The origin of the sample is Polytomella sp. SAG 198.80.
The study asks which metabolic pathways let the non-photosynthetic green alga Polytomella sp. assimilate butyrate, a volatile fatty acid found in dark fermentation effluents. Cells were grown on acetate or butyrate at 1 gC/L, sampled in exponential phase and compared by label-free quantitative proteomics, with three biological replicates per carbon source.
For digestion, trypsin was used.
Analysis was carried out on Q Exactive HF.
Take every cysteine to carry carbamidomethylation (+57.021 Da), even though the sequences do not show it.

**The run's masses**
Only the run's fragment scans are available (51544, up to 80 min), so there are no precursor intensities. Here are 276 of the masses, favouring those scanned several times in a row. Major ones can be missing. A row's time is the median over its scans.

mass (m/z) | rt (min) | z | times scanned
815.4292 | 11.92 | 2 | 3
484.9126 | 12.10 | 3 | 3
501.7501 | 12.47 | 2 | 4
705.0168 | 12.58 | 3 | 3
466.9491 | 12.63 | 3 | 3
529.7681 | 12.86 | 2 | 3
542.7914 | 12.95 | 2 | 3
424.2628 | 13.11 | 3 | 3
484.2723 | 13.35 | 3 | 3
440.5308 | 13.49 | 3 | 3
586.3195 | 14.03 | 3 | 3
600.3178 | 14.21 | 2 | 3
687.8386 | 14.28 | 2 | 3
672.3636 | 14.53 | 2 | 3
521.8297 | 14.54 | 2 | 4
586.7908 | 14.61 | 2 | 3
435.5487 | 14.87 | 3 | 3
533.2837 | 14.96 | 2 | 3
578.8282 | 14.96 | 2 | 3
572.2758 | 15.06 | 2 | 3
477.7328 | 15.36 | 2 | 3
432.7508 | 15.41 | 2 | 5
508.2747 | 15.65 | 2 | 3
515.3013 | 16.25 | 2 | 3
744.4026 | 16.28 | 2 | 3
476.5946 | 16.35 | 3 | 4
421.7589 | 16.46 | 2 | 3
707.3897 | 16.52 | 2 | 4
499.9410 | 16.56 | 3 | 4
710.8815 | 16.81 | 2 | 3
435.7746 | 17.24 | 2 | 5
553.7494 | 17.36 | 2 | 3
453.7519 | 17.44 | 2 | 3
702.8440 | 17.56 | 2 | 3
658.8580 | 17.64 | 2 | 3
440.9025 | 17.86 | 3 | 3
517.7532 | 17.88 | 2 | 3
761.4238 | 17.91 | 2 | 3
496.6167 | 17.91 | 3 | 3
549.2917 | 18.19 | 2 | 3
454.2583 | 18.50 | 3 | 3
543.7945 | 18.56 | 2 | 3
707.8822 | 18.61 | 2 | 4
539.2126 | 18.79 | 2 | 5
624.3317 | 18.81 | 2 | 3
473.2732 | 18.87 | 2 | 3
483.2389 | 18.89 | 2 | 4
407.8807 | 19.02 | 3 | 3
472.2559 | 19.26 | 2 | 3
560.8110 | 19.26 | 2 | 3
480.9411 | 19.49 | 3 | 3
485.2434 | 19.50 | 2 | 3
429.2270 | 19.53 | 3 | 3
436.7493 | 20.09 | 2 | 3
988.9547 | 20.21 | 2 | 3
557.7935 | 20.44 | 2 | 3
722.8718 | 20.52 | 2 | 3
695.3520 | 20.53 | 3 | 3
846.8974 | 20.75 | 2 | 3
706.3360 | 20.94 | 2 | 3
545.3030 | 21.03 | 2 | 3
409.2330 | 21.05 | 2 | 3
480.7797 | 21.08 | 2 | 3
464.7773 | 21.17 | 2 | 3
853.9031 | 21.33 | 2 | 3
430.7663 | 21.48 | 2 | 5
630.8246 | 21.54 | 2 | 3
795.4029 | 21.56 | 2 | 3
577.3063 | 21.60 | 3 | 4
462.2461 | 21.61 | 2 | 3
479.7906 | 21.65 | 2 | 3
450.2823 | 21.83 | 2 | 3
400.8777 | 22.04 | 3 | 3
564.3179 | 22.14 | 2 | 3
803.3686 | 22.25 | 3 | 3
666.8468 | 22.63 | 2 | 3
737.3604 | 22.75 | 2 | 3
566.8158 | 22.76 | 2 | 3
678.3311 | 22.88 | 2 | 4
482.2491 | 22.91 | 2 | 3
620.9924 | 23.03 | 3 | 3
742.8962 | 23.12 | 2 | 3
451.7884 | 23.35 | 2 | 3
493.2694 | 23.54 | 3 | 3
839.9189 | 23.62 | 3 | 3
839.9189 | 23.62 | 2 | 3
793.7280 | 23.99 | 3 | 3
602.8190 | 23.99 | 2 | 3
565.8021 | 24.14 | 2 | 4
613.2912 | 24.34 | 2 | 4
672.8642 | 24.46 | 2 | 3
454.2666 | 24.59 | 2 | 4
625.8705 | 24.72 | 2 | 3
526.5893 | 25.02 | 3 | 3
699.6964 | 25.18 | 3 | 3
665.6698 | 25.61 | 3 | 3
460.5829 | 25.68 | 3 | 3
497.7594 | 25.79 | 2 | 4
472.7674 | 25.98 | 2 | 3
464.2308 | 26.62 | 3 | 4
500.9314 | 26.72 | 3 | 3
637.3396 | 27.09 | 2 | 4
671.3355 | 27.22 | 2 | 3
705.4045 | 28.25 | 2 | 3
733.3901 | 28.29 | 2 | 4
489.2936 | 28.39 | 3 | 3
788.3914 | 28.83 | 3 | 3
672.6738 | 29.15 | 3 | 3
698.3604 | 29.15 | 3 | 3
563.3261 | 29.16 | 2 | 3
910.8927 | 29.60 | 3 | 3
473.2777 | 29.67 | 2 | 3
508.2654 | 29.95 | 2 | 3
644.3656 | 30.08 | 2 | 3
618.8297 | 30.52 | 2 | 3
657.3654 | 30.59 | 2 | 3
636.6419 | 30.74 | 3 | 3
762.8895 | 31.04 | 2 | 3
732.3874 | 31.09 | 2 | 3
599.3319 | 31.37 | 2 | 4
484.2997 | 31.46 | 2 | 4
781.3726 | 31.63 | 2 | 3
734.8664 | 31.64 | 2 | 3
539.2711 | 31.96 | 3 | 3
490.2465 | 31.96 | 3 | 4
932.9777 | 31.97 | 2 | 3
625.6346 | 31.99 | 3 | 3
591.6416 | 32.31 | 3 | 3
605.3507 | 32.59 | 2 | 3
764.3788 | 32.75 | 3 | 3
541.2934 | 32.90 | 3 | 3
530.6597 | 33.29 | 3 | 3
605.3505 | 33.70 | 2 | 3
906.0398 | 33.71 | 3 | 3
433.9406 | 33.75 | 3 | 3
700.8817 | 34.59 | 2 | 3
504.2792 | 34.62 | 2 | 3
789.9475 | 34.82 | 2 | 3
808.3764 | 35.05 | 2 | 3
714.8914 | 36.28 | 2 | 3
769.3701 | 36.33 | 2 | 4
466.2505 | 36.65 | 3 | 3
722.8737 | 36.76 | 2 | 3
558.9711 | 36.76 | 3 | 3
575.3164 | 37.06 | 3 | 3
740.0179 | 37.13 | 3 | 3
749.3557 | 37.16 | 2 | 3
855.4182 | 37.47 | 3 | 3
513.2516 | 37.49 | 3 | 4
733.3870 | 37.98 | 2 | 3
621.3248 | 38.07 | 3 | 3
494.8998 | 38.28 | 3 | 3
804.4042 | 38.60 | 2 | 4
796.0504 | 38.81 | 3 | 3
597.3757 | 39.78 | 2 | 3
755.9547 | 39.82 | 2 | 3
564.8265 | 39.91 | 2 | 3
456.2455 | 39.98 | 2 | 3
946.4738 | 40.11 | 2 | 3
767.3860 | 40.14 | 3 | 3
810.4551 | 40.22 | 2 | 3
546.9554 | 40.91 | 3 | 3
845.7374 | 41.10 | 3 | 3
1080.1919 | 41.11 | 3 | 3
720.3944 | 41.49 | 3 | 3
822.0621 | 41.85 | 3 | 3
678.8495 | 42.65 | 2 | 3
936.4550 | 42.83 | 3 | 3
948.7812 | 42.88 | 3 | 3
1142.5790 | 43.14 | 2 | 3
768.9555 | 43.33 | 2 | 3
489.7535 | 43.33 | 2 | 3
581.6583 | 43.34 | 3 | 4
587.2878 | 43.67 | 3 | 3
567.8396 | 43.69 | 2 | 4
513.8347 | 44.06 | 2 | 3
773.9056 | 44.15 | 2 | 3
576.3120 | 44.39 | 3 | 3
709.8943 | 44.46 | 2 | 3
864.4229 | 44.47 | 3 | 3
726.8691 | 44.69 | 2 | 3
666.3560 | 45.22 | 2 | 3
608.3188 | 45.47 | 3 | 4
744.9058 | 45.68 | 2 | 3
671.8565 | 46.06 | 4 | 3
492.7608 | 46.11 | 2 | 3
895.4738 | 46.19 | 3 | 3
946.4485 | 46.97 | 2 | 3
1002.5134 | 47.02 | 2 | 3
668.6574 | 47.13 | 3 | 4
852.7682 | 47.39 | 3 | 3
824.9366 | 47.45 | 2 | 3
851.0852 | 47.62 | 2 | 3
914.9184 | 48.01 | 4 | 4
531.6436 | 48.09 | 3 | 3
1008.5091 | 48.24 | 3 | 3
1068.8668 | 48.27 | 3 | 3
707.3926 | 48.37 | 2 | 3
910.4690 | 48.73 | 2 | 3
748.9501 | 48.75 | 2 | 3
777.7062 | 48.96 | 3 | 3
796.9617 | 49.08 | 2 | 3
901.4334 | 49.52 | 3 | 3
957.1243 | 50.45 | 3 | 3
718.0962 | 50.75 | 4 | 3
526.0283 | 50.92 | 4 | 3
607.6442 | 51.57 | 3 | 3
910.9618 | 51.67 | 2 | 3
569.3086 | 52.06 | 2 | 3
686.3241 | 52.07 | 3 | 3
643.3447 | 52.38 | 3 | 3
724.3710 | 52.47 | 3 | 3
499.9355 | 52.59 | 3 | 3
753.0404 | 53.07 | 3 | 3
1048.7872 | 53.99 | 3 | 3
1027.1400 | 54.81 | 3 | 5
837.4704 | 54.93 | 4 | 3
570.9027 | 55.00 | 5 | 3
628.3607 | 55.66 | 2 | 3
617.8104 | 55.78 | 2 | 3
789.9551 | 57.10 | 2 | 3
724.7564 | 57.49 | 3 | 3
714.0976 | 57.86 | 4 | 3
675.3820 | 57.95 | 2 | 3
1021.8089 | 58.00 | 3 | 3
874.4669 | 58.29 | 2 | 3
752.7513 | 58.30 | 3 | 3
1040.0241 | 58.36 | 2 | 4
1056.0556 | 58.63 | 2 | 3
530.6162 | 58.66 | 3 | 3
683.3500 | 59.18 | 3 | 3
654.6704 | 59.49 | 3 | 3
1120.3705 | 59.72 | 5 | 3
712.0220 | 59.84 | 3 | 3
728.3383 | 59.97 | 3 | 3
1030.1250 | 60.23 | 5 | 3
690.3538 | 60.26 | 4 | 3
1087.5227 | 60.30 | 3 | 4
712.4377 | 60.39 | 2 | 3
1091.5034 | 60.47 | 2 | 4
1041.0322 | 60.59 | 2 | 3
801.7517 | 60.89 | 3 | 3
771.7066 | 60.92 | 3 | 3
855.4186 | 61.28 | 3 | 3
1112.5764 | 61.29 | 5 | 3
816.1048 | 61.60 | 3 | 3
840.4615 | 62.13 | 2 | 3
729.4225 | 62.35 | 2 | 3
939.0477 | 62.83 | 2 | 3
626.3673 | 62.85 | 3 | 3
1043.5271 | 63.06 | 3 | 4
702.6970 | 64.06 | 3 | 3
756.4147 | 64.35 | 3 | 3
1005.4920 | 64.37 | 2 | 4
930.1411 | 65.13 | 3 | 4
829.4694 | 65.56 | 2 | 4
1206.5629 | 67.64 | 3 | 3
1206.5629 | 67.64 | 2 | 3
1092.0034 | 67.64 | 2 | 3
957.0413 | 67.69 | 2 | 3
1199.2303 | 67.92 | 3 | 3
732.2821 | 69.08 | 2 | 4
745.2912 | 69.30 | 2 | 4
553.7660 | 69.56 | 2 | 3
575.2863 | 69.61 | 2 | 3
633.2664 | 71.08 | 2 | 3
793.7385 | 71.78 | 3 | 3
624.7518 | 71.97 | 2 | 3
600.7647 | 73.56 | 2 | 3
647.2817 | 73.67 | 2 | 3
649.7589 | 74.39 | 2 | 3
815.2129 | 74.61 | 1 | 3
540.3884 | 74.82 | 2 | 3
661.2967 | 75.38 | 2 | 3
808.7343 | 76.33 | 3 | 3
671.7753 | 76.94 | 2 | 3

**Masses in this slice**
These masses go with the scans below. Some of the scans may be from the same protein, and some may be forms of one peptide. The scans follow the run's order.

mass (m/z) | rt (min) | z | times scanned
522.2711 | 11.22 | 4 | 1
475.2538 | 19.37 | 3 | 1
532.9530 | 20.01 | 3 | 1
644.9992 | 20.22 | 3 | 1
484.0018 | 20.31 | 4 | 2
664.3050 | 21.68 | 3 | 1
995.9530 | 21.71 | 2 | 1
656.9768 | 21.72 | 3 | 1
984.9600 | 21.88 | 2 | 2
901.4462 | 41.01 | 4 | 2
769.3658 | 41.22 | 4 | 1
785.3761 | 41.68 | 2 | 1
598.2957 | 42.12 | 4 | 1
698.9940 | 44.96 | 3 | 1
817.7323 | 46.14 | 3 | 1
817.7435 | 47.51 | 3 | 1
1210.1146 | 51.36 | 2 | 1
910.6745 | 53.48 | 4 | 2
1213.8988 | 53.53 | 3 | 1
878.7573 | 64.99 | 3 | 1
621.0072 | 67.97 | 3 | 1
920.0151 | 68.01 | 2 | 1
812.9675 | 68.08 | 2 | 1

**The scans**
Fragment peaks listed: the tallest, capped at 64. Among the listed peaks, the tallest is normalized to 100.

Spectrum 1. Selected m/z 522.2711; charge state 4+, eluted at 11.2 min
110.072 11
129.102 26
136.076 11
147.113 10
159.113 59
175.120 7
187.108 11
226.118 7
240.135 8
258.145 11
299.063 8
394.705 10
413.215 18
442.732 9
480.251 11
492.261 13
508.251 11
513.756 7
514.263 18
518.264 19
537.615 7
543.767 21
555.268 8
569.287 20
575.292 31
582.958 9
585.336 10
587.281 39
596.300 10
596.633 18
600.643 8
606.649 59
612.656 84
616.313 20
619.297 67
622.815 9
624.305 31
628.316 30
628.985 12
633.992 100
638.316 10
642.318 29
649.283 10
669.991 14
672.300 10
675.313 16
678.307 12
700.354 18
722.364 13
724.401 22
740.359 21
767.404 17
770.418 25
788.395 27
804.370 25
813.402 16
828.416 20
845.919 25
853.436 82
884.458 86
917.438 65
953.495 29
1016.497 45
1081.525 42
Shortlist:
#1 SVILREM(+15.99)EEVNKQTHEK: confident, 99%
Fragment ions: [(110.072, "imm. H"), (129.102, "y1-H2O"), (147.113, "y1"), (159.113, "a2"), (187.108, "b2"), (258.145, "y2-H2O"), (413.215, "y3"), (442.732, "y7²⁺"), (492.261, "y8²⁺"), (514.263, "y4"), (543.767, "b9-NH3²⁺"), (596.300, "y14³⁺"), (596.633, "y14³⁺+i"), (624.305, "y5-H2O"), (633.992, "y15³⁺"), (642.318, "y5"), (770.418, "y6"), (884.458, "y7")]

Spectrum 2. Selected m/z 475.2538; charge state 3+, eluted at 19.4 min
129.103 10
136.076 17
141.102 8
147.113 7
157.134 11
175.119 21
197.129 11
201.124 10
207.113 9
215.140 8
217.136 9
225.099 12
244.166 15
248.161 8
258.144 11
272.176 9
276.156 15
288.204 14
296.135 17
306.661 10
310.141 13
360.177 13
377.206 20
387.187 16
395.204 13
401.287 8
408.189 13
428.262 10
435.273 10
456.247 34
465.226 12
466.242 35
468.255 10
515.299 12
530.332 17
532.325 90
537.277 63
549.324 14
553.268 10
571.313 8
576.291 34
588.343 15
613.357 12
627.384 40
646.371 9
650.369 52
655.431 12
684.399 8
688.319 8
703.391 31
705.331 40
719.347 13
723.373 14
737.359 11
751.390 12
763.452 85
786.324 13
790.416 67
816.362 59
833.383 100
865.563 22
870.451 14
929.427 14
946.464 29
Shortlist:
#1 SHAVAAPSGNPFLR: confident, 99%
Fragment ions: [(175.119, "y1"), (225.099, "b2"), (288.204, "y2"), (296.135, "b3"), (395.204, "b4"), (435.273, "y3"), (466.242, "b5"), (515.299, "y4-NH3"), (532.325, "y4"), (537.277, "b6"), (646.371, "y5"), (703.391, "y6"), (790.416, "y7"), (870.451, "y8-NH3")]

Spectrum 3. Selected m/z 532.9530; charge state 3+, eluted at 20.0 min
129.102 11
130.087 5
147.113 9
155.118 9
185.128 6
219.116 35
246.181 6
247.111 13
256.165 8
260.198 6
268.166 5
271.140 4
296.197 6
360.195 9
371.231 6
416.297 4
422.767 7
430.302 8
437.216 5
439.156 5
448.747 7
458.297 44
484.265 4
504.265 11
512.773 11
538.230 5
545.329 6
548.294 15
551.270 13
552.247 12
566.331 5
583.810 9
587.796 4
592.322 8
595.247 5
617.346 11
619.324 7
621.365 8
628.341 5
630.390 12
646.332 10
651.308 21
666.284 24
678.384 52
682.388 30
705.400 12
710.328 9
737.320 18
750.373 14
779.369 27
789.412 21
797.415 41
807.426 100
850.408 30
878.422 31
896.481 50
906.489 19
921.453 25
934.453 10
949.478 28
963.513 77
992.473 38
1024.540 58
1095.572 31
Shortlist:
#1 M(+15.99)VLAAAGAVDHDALVK: confident, 99%
Fragment ions: [(129.102, "y1-H2O"), (130.087, "y1-NH3"), (147.113, "y1"), (219.116, "a2"), (246.181, "y2"), (247.111, "b2"), (256.165, "int(LAA)"), (271.140, "int(AAAG)"), (296.197, "b3-CH4SO"), (360.195, "b3"), (430.302, "y4"), (437.216, "int(HDAL)"), (439.156, "int(DHDA)"), (448.747, "y8²⁺"), (484.265, "y9²⁺"), (504.265, "y10-NH3²⁺"), (512.773, "y10²⁺"), (545.329, "y5"), (548.294, "y11²⁺"), (566.331, "b7-CH4SO"), (583.810, "y12²⁺"), (619.324, "y13²⁺"), (682.388, "y6"), (797.415, "y7"), (896.481, "y8"), (1024.540, "y10"), (1095.572, "y11")]

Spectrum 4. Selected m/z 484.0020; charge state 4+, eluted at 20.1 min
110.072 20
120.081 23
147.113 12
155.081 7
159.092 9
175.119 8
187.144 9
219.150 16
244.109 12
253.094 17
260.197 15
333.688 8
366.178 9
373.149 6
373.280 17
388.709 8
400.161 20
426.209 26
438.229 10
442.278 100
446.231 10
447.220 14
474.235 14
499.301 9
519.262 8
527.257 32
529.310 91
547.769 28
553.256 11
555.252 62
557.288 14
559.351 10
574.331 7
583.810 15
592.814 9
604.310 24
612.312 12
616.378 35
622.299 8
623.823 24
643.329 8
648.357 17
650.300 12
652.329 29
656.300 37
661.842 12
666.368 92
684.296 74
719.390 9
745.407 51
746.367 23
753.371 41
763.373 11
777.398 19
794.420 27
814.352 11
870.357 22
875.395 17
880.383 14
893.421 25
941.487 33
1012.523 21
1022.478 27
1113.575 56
Shortlist:
#1 VFDHLHATAFQHSPLGR: confident, 99%
Fragment ions: [(110.072, "imm. H"), (120.081, "imm. F"), (175.119, "y1"), (219.150, "a2"), (253.094, "int(DH)"), (333.688, "y6²⁺"), (366.178, "b6-H2O²⁺"), (388.709, "y7-H2O²⁺"), (400.161, "int(FDH)"), (442.278, "y4"), (529.310, "y5"), (557.288, "y10²⁺"), (583.810, "y11-H2O²⁺"), (592.814, "y11²⁺"), (612.312, "b5"), (648.357, "y6-H2O"), (652.329, "y12-H2O²⁺"), (666.368, "y6"), (746.367, "b13²⁺"), (777.398, "y7-NH3"), (794.420, "y7"), (941.487, "y8"), (1012.523, "y9"), (1113.575, "y10")]

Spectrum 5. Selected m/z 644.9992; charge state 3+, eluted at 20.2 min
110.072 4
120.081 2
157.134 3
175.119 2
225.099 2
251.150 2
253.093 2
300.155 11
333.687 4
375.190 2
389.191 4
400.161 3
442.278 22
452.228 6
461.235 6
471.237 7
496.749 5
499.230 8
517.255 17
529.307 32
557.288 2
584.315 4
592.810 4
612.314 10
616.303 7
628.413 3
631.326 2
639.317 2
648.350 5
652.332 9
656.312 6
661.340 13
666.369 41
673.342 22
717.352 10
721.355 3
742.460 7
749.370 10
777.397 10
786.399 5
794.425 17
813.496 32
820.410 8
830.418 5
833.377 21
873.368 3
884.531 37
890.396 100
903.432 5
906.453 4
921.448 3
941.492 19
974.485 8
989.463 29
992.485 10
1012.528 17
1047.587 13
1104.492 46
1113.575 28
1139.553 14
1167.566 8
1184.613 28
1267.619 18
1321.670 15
Same neutral mass as scan 4, at another charge and at about the same time. The peaks in common include that scan's y6, y6²⁺, y7, y8, y9, y10, y10²⁺ and y11²⁺.
Shortlist:
#1 VFDHLHATAFQHSPLGR: confident, 99%
Fragment ions: [(110.072, "imm. H"), (120.081, "imm. F"), (175.119, "y1"), (225.099, "int(HS)"), (251.150, "int(HL)"), (253.093, "int(DH)"), (333.687, "y6²⁺"), (375.190, "b6²⁺"), (400.161, "int(FDH)"), (442.278, "y4"), (452.228, "b8-H2O²⁺"), (461.235, "b8²⁺"), (471.237, "a4"), (496.749, "b9²⁺"), (499.230, "b4"), (529.307, "y5"), (557.288, "y10²⁺"), (584.315, "a5"), (592.810, "y11²⁺"), (612.314, "b5"), (639.317, "parent-NH3³⁺"), (648.350, "y6-H2O"), (652.332, "y12-H2O²⁺"), (661.340, "y12²⁺"), (666.369, "y6"), (749.370, "b6"), (777.397, "y7-NH3"), (794.425, "y7"), (820.410, "b7"), (903.432, "b8-H2O"), (921.448, "b8"), (941.492, "y8"), (974.485, "b9-H2O"), (992.485, "b9"), (1012.528, "y9"), (1113.575, "y10"), (1139.553, "b10"), (1184.613, "y11"), (1267.619, "b11"), (1321.670, "y12")]
Another precursor seems to contribute: AGNYAANVIIQR, 2+, precursor 645.35. Ions: y5 628.413, y6 742.460, y7 813.496, y8 884.531, y9 1047.587

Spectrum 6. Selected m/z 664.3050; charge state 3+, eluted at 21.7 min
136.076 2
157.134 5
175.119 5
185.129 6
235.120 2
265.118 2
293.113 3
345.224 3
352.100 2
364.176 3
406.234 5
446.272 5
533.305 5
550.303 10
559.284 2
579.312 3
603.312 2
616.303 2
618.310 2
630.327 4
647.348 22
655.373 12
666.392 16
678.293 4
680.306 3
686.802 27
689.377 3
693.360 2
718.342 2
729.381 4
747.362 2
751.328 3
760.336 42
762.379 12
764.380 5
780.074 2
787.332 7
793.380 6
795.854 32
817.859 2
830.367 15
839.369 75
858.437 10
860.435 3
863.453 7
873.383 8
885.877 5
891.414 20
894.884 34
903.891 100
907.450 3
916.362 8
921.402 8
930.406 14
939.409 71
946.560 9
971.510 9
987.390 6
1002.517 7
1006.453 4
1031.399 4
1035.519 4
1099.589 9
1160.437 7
Shortlist:
#1 LAESAFGTVSDEDNSTAVR + a sodium ion in place of a proton (+21.982 Da) (site open): fairly confident, 90%
Fragment ions: [(157.134, "a2"), (175.119, "y1"), (185.129, "b2"), (345.224, "y3"), (446.272, "y4"), (533.305, "y5"), (630.327, "y6-NH3"), (647.348, "y6"), (678.293, "y13-NH3²⁺"), (686.802, "y13²⁺"), (751.328, "y14-H2O²⁺"), (760.336, "y14²⁺"), (762.379, "y7"), (795.854, "y15²⁺"), (830.367, "y16-H2O²⁺"), (839.369, "y16²⁺"), (858.437, "b9-H2O"), (891.414, "y8"), (894.884, "y17-H2O²⁺"), (903.891, "y17²⁺"), (930.406, "y18-H2O²⁺"), (939.409, "y18²⁺")]

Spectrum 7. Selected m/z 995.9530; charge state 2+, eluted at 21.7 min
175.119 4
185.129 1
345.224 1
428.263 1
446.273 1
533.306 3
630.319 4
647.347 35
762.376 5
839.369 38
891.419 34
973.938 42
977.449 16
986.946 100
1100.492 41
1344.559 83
The same neutral mass as scan 6, in a different charge state and at about the same time. The peaks in common include scan 6's y1, y3, y4, y5, y6, y7, y8 and y16²⁺.
Shortlist:
#1 LAESAFGTVSDEDNSTAVR with a sodium ion in place of a proton (+21.982 Da); the site is not settled: fairly confident, 90%
Fragment ions: [(175.119, "y1"), (185.129, "b2"), (345.224, "y3"), (428.263, "y4-H2O"), (446.273, "y4"), (533.306, "y5"), (630.319, "y6-NH3"), (647.347, "y6"), (762.376, "y7"), (839.369, "y16²⁺"), (891.419, "y8"), (986.946, "parent-H2O²⁺"), (1100.492, "b11"), (1344.559, "b13")]

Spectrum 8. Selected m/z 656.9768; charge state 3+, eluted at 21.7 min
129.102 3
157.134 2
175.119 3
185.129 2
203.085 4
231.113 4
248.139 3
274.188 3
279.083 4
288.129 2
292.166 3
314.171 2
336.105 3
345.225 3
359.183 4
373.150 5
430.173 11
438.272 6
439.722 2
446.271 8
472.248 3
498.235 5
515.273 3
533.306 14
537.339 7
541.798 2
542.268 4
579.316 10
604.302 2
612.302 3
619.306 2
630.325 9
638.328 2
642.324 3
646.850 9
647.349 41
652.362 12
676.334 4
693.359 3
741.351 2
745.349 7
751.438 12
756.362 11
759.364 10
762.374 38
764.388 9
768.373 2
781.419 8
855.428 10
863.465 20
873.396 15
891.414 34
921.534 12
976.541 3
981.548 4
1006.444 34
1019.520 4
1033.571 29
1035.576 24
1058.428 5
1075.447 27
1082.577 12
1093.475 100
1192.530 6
Against scan 7, this peptide measures about 21.98 Da lighter. Shared peaks include scan 7's b2, y1, y3, y4, y5, y6, y7 and y8.
Shortlist:
#1 LAESAFGTVSDEDNSTAVR: confident, 99%
Fragment ions: [(157.134, "a2"), (175.119, "y1"), (185.129, "b2"), (274.188, "y2"), (314.171, "b3"), (345.225, "y3"), (446.271, "y4"), (472.248, "b5"), (533.306, "y5"), (619.306, "b6"), (630.325, "y6-NH3"), (647.349, "y6"), (676.334, "b7"), (745.349, "y7-NH3"), (759.364, "b8-H2O"), (762.374, "y7"), (873.396, "y8-H2O"), (891.414, "y8"), (1006.444, "y9"), (1093.475, "y10"), (1192.530, "y11")]

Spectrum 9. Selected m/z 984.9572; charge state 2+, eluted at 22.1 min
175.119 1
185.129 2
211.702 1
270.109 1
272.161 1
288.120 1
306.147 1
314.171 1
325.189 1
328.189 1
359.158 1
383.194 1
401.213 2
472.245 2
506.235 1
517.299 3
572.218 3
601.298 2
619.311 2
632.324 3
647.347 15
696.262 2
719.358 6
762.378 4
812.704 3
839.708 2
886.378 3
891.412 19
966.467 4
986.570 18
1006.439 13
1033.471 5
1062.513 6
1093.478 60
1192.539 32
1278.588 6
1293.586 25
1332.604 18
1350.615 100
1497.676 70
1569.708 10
Same neutral mass as scan 8, at another charge and at about the same time. The peaks in common include that scan's b6, y1, y6, y7, y8, y9, y10 and y11.
Shortlist:
#1 LAESAFGTVSDEDNSTAVR: confident, 99%
Fragment ions: [(175.119, "y1"), (185.129, "b2"), (270.109, "int(AES-H2O)"), (272.161, "int(TAV)"), (288.120, "int(AES)"), (306.147, "int(SAF)"), (314.171, "b3"), (359.158, "int(AESA)"), (383.194, "b4-H2O"), (472.245, "b5"), (601.298, "b6-H2O"), (619.311, "b6"), (647.347, "y6"), (762.378, "y7"), (891.412, "y8"), (1006.439, "y9"), (1093.478, "y10"), (1192.539, "y11"), (1293.586, "y12"), (1332.604, "y13-H2O"), (1350.615, "y13"), (1497.676, "y14")]

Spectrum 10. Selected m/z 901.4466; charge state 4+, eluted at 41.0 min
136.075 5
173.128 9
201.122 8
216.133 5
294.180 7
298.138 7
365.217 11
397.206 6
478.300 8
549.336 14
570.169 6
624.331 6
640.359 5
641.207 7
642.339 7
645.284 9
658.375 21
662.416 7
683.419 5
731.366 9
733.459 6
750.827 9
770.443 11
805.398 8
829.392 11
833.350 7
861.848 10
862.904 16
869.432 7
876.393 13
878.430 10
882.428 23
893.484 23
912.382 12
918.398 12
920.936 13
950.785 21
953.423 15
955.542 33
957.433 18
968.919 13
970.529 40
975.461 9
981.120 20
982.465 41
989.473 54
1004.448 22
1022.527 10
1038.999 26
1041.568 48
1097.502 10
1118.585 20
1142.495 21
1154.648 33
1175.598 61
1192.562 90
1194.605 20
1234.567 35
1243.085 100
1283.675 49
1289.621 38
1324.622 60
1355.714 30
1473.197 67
Shortlist:
#1 SLISKEPSLYTGSYVHDRYPDATECAIAIAFK: confident, 99%
Fragment ions: [(136.075, "imm. Y"), (173.128, "a2"), (201.122, "b2"), (216.133, "int(SK)"), (294.180, "y2"), (365.217, "y3"), (478.300, "y4"), (549.336, "y5"), (640.359, "b6-H2O"), (658.375, "b6"), (662.416, "y6"), (733.459, "y7"), (893.484, "y8"), (920.936, "y16²⁺"), (955.542, "b9"), (957.433, "b25³⁺"), (981.120, "b26³⁺"), (982.465, "y26³⁺"), (989.473, "y17²⁺"), (1022.527, "y9"), (1038.999, "y18²⁺"), (1118.585, "b10"), (1192.562, "y21²⁺"), (1194.605, "y11"), (1234.567, "y22-NH3²⁺"), (1243.085, "y22²⁺"), (1324.622, "y23²⁺"), (1473.197, "y26²⁺")]
Another precursor seems to contribute: FPEAAELAAESPQGILR, 2+, precursor 899.97. Ions: b6 645.284, y6 683.419, y7 770.443, y9 970.529, y10 1041.568, y11 1154.648

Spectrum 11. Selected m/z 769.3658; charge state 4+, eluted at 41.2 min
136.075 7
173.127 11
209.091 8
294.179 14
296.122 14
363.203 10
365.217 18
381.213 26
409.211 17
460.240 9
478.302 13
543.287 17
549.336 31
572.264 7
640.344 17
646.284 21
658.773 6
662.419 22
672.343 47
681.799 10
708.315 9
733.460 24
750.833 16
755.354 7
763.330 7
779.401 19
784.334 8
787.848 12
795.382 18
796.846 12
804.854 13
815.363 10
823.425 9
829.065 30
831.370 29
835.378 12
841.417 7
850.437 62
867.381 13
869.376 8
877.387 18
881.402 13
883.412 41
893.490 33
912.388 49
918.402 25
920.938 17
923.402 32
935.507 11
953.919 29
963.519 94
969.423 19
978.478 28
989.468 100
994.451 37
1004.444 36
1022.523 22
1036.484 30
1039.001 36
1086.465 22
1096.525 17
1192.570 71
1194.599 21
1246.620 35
Relative to scan 10, the neutral mass is about 528.32 Da lighter. Recurring here: that scan's y7, y8, y9, y11, y16²⁺, y17²⁺, y18²⁺ and y21²⁺.
Shortlist:
#1 EPSLYTGSYVHDRYPDATECAIAIAFK: confident, 99%
Fragment ions: [(136.075, "imm. Y"), (209.091, "b2-H2O"), (294.179, "y2"), (296.122, "b3-H2O"), (365.217, "y3"), (409.211, "b4-H2O"), (478.302, "y4"), (549.336, "y5"), (572.264, "b5-H2O"), (662.419, "y6"), (733.460, "y7"), (795.382, "y21³⁺"), (829.065, "y22³⁺"), (835.378, "b8"), (883.412, "b15²⁺"), (893.490, "y8"), (920.938, "y16²⁺"), (989.468, "y17²⁺"), (1022.523, "y9"), (1039.001, "y18²⁺"), (1192.570, "y21²⁺"), (1194.599, "y11")]

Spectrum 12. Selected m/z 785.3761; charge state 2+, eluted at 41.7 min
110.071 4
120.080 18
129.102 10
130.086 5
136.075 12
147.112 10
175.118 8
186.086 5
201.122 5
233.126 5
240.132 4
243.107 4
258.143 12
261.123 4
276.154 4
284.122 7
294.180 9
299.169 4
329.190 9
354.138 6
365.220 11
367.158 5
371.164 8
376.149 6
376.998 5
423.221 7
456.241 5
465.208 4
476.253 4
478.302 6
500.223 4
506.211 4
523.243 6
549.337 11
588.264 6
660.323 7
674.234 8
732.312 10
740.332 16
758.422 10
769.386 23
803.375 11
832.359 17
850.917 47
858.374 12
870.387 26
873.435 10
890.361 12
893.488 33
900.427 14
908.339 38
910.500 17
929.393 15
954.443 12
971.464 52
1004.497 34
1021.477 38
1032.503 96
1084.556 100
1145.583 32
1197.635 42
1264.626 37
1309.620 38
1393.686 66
Against scan 11, this peptide measures about 1504.70 Da lighter. Recurring here: that scan's y2, y3, y4, y5 and y8.
Shortlist:
#1 YPDATECAIAIAFK: confident, 99%
Fragment ions: [(120.080, "imm. F"), (129.102, "y1-H2O"), (130.086, "y1-NH3"), (136.075, "imm. Y"), (147.112, "y1"), (233.126, "a2"), (261.123, "b2"), (294.180, "y2"), (365.220, "y3"), (376.149, "b3"), (478.302, "y4"), (549.337, "y5"), (893.488, "y8"), (908.339, "b8")]

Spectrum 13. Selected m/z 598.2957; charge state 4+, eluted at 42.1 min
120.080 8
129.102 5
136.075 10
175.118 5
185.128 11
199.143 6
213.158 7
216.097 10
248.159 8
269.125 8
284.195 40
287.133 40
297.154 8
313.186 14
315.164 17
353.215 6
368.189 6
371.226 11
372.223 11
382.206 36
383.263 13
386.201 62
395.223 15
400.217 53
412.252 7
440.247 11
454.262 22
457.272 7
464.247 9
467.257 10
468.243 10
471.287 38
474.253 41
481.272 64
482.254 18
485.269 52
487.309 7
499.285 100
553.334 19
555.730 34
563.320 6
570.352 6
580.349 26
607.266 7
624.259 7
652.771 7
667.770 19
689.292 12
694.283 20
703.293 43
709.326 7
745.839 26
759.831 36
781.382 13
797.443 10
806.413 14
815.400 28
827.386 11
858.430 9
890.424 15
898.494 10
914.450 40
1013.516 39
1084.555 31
Shortlist:
#1 YANPFPAPVDHSALLATLPETK plus a calcium ion in place of two protons (+37.947 Da), site not determined: tentative, 40%
Fragment ions: [(120.080, "imm. F"), (129.102, "y1-H2O"), (136.075, "imm. Y"), (248.159, "y2"), (474.253, "y4"), (563.320, "y11-H2O²⁺"), (624.259, "b11²⁺"), (667.770, "b12²⁺"), (694.283, "b13-H2O²⁺"), (703.293, "b13²⁺"), (759.831, "b14²⁺"), (806.413, "y15-H2O²⁺"), (815.400, "y15²⁺")]

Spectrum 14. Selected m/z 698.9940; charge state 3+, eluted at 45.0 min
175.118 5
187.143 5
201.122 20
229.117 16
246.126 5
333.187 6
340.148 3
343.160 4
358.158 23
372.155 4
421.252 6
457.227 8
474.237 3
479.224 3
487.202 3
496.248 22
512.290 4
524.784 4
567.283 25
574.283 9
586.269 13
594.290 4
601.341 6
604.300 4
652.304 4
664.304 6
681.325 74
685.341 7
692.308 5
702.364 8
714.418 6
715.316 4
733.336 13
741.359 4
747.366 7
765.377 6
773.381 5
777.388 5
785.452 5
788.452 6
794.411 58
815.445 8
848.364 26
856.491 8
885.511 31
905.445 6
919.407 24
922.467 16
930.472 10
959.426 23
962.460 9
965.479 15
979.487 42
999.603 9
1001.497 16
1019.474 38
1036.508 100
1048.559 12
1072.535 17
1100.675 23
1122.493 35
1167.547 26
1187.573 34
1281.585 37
Shortlist:
#1 DLEVEVENMGGQLNAYTGR: confident, 99%
Fragment ions: [(175.118, "y1"), (201.122, "a2"), (229.117, "b2"), (333.187, "y3"), (340.148, "b3-H2O"), (343.160, "int(VEN)"), (358.158, "b3"), (457.227, "b4"), (479.224, "y4-NH3"), (496.248, "y4"), (567.283, "y5"), (586.269, "b5"), (664.304, "y6-NH3"), (681.325, "y6"), (685.341, "b6"), (777.388, "y7-NH3"), (794.411, "y7"), (905.445, "y8-NH3"), (922.467, "y8"), (962.460, "y9-NH3"), (979.487, "y9"), (1019.474, "y10-NH3"), (1036.508, "y10"), (1167.547, "y11"), (1281.585, "y12")]

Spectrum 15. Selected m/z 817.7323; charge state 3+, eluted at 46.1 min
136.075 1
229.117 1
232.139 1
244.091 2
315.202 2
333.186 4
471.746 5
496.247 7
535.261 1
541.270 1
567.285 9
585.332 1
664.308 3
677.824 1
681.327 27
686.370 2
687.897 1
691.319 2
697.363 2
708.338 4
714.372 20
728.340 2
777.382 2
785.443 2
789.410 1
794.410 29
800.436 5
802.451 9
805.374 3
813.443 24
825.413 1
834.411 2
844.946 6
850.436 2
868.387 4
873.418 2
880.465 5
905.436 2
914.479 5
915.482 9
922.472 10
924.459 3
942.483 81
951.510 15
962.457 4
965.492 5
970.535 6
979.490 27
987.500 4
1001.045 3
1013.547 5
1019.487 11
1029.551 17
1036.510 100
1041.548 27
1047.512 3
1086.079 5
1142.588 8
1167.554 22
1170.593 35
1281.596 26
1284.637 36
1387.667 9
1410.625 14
Against scan 14, this peptide measures about 356.21 Da heavier. Shared peaks include that scan's y5, y6, y7, y8, y9, y10, y11 and y12. Moved by the same mass: that scan's b2 to 585.332 (b5 here), b3 to 714.372 (b6 here), b4 to 813.443 (b7 here), b5 to 942.483 (b8 here), b6 to 1041.548 (b9 here).
Shortlist:
#1 TVRDLEVEVENMGGQLNAYTGR: confident, 99%
Fragment ions: [(136.075, "imm. Y"), (229.117, "int(DL)"), (232.139, "y2"), (244.091, "int(EN)"), (333.186, "y3"), (471.746, "b8²⁺"), (496.247, "y4"), (567.285, "y5"), (585.332, "b5"), (681.327, "y6"), (708.338, "b12²⁺"), (714.372, "b6"), (728.340, "b13-NH3²⁺"), (777.382, "y7-NH3"), (785.443, "a7"), (794.410, "y7"), (813.443, "b7"), (905.436, "y8-NH3"), (922.472, "y8"), (942.483, "b8"), (962.457, "y9-NH3"), (979.490, "y9"), (1019.487, "y10-NH3"), (1036.510, "y10"), (1041.548, "b9"), (1167.554, "y11"), (1170.593, "b10"), (1281.596, "y12"), (1284.637, "b11"), (1410.625, "y13")]

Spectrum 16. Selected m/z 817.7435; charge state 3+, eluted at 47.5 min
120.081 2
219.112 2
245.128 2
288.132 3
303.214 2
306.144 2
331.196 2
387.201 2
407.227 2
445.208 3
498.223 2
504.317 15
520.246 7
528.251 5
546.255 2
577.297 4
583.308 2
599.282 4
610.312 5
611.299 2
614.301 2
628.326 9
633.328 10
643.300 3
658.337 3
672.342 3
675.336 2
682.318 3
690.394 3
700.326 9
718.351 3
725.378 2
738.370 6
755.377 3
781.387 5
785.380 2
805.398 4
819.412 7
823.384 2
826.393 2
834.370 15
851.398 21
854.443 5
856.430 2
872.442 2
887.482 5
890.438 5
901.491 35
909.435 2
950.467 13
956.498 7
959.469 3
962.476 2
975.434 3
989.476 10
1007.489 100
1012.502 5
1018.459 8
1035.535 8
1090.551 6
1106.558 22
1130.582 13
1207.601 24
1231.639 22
Shortlist:
#1 VATENIPFAETATVGVW(+31.99)INSGSR: fairly confident, 90%
Fragment ions: [(120.081, "imm. F"), (219.112, "int(FA)"), (245.128, "y2-NH3"), (445.208, "int(PFAE)"), (498.223, "b5-NH3"), (520.246, "y5"), (546.255, "int(PFAET)"), (610.312, "b6-H2O"), (611.299, "b6-NH3"), (628.326, "b6"), (633.328, "y6"), (725.378, "b7"), (781.387, "y15-H2O²⁺"), (834.370, "y7-NH3"), (851.398, "y7"), (854.443, "b8-H2O"), (872.442, "b8"), (950.467, "y8"), (989.476, "y9-H2O"), (1007.489, "y9"), (1106.558, "y10"), (1207.601, "y11")]

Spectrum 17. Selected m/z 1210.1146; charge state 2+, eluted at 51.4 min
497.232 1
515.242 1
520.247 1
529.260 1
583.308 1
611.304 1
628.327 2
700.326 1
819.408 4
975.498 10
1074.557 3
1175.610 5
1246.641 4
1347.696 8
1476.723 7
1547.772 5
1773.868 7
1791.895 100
Compared with scan 16, the neutral mass is about 31.99 Da lighter. The peaks in common include scan 16's b6 and y5. Moved by the same mass: scan 16's y7 to 819.408, y9 to 975.498, y10 to 1074.557, y11 to 1175.610.
Shortlist:
#1 VATENIPFAETATVGVWINSGSR: confident, 99%
Fragment ions: [(497.232, "b5-H2O"), (515.242, "b5"), (520.247, "y5"), (611.304, "b6-NH3"), (628.327, "b6"), (819.408, "y7"), (975.498, "y9"), (1074.557, "y10"), (1175.610, "y11"), (1246.641, "y12"), (1347.696, "y13"), (1476.723, "y14"), (1547.772, "y15"), (1773.868, "y17-H2O"), (1791.895, "y17")]

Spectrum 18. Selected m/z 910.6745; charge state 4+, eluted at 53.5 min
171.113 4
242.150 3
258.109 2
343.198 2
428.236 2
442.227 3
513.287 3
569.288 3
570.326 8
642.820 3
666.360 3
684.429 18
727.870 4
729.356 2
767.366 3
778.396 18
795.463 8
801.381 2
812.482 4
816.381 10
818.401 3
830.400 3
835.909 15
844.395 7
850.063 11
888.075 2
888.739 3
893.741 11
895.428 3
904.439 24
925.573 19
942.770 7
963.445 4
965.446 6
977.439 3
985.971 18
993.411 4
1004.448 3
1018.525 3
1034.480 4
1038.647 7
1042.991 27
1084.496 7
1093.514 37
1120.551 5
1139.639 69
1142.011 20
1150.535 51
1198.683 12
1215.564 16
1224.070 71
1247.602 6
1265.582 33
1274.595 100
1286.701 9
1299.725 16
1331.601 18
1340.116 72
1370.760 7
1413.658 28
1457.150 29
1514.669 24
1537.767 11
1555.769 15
Shortlist:
#1 VAAEGLADSFMTFNTNYHDTGLFGVYGVTDRDR: confident, 99%
Fragment ions: [(171.113, "b2"), (242.150, "b3"), (258.109, "int(AEG)"), (428.236, "y3-H2O"), (569.288, "y10²⁺"), (642.820, "y11²⁺"), (727.870, "y13²⁺"), (767.366, "y20³⁺"), (778.396, "y14²⁺"), (801.381, "y7-NH3"), (816.381, "y21³⁺"), (818.401, "y7"), (835.909, "y15²⁺"), (850.063, "y22³⁺"), (893.741, "y23³⁺"), (895.428, "y16-H2O²⁺"), (904.439, "y16²⁺"), (942.770, "y24³⁺"), (985.971, "y17²⁺"), (1034.480, "y18-NH3²⁺"), (1042.991, "y18²⁺"), (1093.514, "y19²⁺"), (1142.011, "y20-NH3²⁺"), (1150.535, "y20²⁺"), (1215.564, "y21-NH3²⁺"), (1224.070, "y21²⁺"), (1265.582, "y22-H2O²⁺"), (1274.595, "y22²⁺"), (1331.601, "y23-NH3²⁺"), (1340.116, "y23²⁺"), (1413.658, "y24²⁺"), (1457.150, "y25²⁺"), (1514.669, "y26²⁺"), (1537.767, "y14-H2O"), (1555.769, "y14")]

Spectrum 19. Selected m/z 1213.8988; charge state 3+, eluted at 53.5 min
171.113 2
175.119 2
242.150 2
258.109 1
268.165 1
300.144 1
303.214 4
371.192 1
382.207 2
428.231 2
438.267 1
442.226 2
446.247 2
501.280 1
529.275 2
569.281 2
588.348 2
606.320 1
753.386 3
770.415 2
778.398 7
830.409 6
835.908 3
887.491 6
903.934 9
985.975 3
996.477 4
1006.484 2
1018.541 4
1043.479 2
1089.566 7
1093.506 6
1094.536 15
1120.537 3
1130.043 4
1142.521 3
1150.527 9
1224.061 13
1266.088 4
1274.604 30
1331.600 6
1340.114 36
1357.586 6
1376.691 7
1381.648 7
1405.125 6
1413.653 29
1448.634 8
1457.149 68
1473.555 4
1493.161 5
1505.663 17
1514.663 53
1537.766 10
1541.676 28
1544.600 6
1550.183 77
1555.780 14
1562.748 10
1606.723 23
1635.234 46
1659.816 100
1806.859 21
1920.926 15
Same neutral mass as scan 18, at another charge and at about the same time. Recurring here: scan 18's y19²⁺, y20²⁺, y21²⁺, y22²⁺, y23²⁺, y24²⁺, y25²⁺ and y26²⁺.
Shortlist:
#1 VAAEGLADSFMTFNTNYHDTGLFGVYGVTDRDR: confident, 99%
Fragment ions: [(171.113, "b2"), (175.119, "y1"), (242.150, "b3"), (258.109, "int(AEG)"), (371.192, "b4"), (428.231, "y3-H2O"), (446.247, "y3"), (569.281, "y10²⁺"), (778.398, "y14²⁺"), (835.908, "y15²⁺"), (985.975, "y17²⁺"), (1093.506, "y19²⁺"), (1120.537, "y10-NH3"), (1150.527, "y20²⁺"), (1224.061, "y21²⁺"), (1266.088, "y22-NH3²⁺"), (1274.604, "y22²⁺"), (1331.600, "y23-NH3²⁺"), (1340.114, "y23²⁺"), (1405.125, "y24-NH3²⁺"), (1413.653, "y24²⁺"), (1448.634, "y25-NH3²⁺"), (1457.149, "y25²⁺"), (1505.663, "y26-H2O²⁺"), (1514.663, "y26²⁺"), (1537.766, "y14-H2O"), (1541.676, "y27-NH3²⁺"), (1550.183, "y27²⁺"), (1555.780, "y14"), (1606.723, "y28²⁺"), (1635.234, "y29²⁺")]

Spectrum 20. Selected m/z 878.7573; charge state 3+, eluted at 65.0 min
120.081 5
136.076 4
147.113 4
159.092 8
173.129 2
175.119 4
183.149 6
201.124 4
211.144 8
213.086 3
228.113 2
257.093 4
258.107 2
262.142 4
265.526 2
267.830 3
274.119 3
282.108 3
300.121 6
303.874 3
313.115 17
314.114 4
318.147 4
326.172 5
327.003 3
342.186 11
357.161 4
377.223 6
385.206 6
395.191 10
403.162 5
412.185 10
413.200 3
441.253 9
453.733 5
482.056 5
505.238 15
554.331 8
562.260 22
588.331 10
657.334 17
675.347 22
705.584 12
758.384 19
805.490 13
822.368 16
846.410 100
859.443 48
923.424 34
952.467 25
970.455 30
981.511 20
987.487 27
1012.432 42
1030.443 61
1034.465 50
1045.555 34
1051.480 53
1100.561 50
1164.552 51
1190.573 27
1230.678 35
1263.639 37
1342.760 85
Shortlist:
#1 GASWTDPDSIPLMVLQTM(+15.99)LGGWDK: confident, 99%
Fragment ions: [(147.113, "y1"), (159.092, "imm. W"), (173.129, "int(SI-CO)"), (183.149, "int(IP-CO)"), (201.124, "int(SI)"), (211.144, "int(IP)"), (213.086, "int(DP)"), (262.142, "y2"), (274.119, "int(SW)"), (318.147, "int(M(+15.99)LG)"), (403.162, "int(WTD)"), (413.200, "int(PDSI)"), (441.253, "int(PLMV)"), (505.238, "y4"), (554.331, "int(PLMVL)"), (562.260, "y5"), (657.334, "y6-H2O"), (675.347, "y6"), (758.384, "y7-CH4SO"), (822.368, "y7"), (859.443, "y15²⁺"), (923.424, "y8"), (987.487, "y9-CH4SO"), (1012.432, "b10-H2O"), (1030.443, "b10"), (1034.465, "y9-NH3"), (1051.480, "y9"), (1100.561, "y10-CH4SO"), (1164.552, "y10"), (1263.639, "y11")]

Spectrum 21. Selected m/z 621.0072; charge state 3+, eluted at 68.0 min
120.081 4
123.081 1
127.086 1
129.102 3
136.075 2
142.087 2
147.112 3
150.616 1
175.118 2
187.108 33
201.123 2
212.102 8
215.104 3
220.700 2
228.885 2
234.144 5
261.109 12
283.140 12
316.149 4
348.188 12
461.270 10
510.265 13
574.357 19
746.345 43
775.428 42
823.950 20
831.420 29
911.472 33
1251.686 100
Shortlist:
#1 DVPNAINILSDILLNSK and a sodium ion in place of a proton (+21.982 Da), position not fixed by the fragments: fairly confident, 90%
Fragment ions: [(129.102, "y1-H2O"), (147.112, "y1"), (187.108, "a2"), (201.123, "int(LS)"), (212.102, "int(PN)"), (215.104, "b2"), (234.144, "y2"), (283.140, "int(PNA)"), (348.188, "y3"), (461.270, "y4"), (510.265, "int(PNAIN)"), (574.357, "y5"), (775.428, "y14²⁺"), (823.950, "y15²⁺"), (911.472, "y8"), (1251.686, "y11")]

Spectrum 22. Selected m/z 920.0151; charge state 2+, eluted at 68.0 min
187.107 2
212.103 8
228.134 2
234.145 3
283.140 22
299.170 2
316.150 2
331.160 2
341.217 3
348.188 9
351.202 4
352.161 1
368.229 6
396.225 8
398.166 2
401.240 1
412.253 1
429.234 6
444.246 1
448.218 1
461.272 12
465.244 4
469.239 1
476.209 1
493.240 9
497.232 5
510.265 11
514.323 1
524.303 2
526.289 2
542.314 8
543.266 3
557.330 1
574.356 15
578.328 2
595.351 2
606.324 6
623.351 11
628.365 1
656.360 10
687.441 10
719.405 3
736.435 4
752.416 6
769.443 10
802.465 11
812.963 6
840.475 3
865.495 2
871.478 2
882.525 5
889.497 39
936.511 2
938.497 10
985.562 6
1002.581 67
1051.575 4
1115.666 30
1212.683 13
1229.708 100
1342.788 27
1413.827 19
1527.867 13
Relative to scan 21, this peptide measures about 21.98 Da lighter. Shared peaks include scan 21's y2, y3, y4 and y5. Shifted by that mass, divided by the ion's charge: scan 21's y8 to 889.497, y11 to 1229.708, y15²⁺ to 812.963.
Shortlist:
#1 DVPNAINILSDILLNSK: confident, 99%
Fragment ions: [(187.107, "a2"), (212.103, "int(PN)"), (228.134, "int(IN)"), (234.145, "y2"), (283.140, "int(PNA)"), (299.170, "int(NAI)"), (316.150, "int(LSD)"), (331.160, "y3-NH3"), (341.217, "int(INI)"), (348.188, "y3"), (396.225, "int(PNAI)"), (412.253, "int(AINI)"), (429.234, "int(ILSD)"), (444.246, "y4-NH3"), (461.272, "y4"), (469.239, "a5"), (497.232, "b5"), (510.265, "int(PNAIN)"), (557.330, "y5-NH3"), (574.356, "y5"), (623.351, "int(PNAINI)"), (687.441, "y6"), (802.465, "y7"), (812.963, "y15²⁺"), (871.478, "y8-H2O"), (889.497, "y8"), (985.562, "y9-NH3"), (1002.581, "y9"), (1115.666, "y10"), (1212.683, "y11-NH3"), (1229.708, "y11"), (1342.788, "y12"), (1413.827, "y13"), (1527.867, "y14")]

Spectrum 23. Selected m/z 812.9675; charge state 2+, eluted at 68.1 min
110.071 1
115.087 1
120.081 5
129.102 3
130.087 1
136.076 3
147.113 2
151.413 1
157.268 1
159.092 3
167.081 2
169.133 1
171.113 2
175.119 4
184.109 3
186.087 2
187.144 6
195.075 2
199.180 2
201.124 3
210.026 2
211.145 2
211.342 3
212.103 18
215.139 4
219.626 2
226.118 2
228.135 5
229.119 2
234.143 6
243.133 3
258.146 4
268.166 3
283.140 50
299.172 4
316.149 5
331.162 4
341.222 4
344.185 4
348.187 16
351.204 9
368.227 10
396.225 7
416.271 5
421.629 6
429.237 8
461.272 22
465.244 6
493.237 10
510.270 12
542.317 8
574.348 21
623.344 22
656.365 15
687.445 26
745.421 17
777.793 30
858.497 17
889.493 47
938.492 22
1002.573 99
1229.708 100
Relative to scan 22, this peptide measures about 214.10 Da lighter. The peaks in common include scan 22's y2, y3, y4, y5, y6, y8, y9 and y11. Shifted by that mass: that scan's b5 to 283.140 (b3 here).
Shortlist:
#1 PNAINILSDILLNSK: confident, 99%
Fragment ions: [(129.102, "y1-H2O"), (130.087, "y1-NH3"), (147.113, "y1"), (184.109, "a2"), (186.087, "int(NA)"), (195.075, "b2-NH3"), (201.124, "int(LS)"), (212.103, "b2"), (228.135, "int(IN)"), (229.119, "int(DI)"), (234.143, "y2"), (283.140, "b3"), (299.172, "int(NAI)"), (316.149, "int(LSD)"), (331.162, "y3-NH3"), (348.187, "y3"), (368.227, "a4"), (396.225, "b4"), (429.237, "int(ILSD)"), (461.272, "y4"), (493.237, "b5-NH3"), (510.270, "b5"), (574.348, "y5"), (623.344, "b6"), (687.445, "y6"), (889.493, "y8"), (938.492, "b9"), (1002.573, "y9"), (1229.708, "y11")]

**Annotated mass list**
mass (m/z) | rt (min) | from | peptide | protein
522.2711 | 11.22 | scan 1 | SVILREM(+15.99)EEVNKQTHEK | mitochondrial processing peptidase (A0A7S0V6E6)
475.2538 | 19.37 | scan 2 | SHAVAAPSGNPFLR | mitochondrial processing peptidase (A0A7S0V6E6)
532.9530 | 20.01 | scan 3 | M(+15.99)VLAAAGAVDHDALVK | mitochondrial processing peptidase (A0A7S0V6E6)
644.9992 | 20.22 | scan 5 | VFDHLHATAFQHSPLGR | mitochondrial processing peptidase (A0A7S0V6E6)
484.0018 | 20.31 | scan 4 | VFDHLHATAFQHSPLGR | mitochondrial processing peptidase (A0A7S0V6E6)
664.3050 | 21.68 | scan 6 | LAESAFGTVSDEDNSTAVR with a sodium ion in place of a proton (+21.982 Da); the site is not settled | mitochondrial processing peptidase (A0A7S0V6E6)
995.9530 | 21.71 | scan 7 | LAESAFGTVSDEDNSTAVR plus a sodium ion in place of a proton (+21.982 Da), site not determined | mitochondrial processing peptidase (A0A7S0V6E6)
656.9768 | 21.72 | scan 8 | LAESAFGTVSDEDNSTAVR | mitochondrial processing peptidase (A0A7S0V6E6)
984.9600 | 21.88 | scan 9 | LAESAFGTVSDEDNSTAVR | mitochondrial processing peptidase (A0A7S0V6E6)
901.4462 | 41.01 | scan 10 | SLISKEPSLYTGSYVHDRYPDATECAIAIAFK | mitochondrial processing peptidase (A0A7S0V6E6)
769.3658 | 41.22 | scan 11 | EPSLYTGSYVHDRYPDATECAIAIAFK | mitochondrial processing peptidase (A0A7S0V6E6)
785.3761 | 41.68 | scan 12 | YPDATECAIAIAFK | mitochondrial processing peptidase (A0A7S0V6E6)
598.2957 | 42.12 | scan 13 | YANPFPAPVDHSALLATLPETK and a calcium ion in place of two protons (+37.947 Da), position not fixed by the fragments (only a guess) | mitochondrial processing peptidase (A0A7S0V6E6), if the peptide is right
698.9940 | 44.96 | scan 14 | DLEVEVENMGGQLNAYTGR | mitochondrial processing peptidase (A0A7S0V6E6)
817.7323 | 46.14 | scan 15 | TVRDLEVEVENMGGQLNAYTGR | mitochondrial processing peptidase (A0A7S0V6E6)
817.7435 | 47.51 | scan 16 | VATENIPFAETATVGVW(+31.99)INSGSR | mitochondrial processing peptidase (A0A7S0V6E6)
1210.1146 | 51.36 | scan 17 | VATENIPFAETATVGVWINSGSR | mitochondrial processing peptidase (A0A7S0V6E6)
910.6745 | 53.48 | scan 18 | VAAEGLADSFMTFNTNYHDTGLFGVYGVTDRDR | mitochondrial processing peptidase (A0A7S0V6E6)
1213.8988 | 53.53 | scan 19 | VAAEGLADSFMTFNTNYHDTGLFGVYGVTDRDR | mitochondrial processing peptidase (A0A7S0V6E6)
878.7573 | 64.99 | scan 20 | GASWTDPDSIPLMVLQTM(+15.99)LGGWDK | mitochondrial processing peptidase (A0A7S0V6E6)
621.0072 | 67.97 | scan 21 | DVPNAINILSDILLNSK with a sodium ion in place of a proton (+21.982 Da); the site is not settled | mitochondrial processing peptidase (A0A7S0V6E6)
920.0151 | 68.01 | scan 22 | DVPNAINILSDILLNSK | mitochondrial processing peptidase (A0A7S0V6E6)
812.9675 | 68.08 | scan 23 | PNAINILSDILLNSK | mitochondrial processing peptidase (A0A7S0V6E6)

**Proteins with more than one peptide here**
- Scans 1, 2, 3, 4, 5, 6, 7, 8, 9, 10, 11, 12, 14, 15, 16, 17, 18, 19, 20, 21, 22 and 23: 15 peptides of mitochondrial processing peptidase (PPAR00522_LOCUS13793, A0A7S0V6E6, Polytomella parva). These scans cover residues 24-37, 69-91, 116-137, 150-166, 177-210, 240-330 and 346-378 of its 494 residues. Scan 13 may belong here too.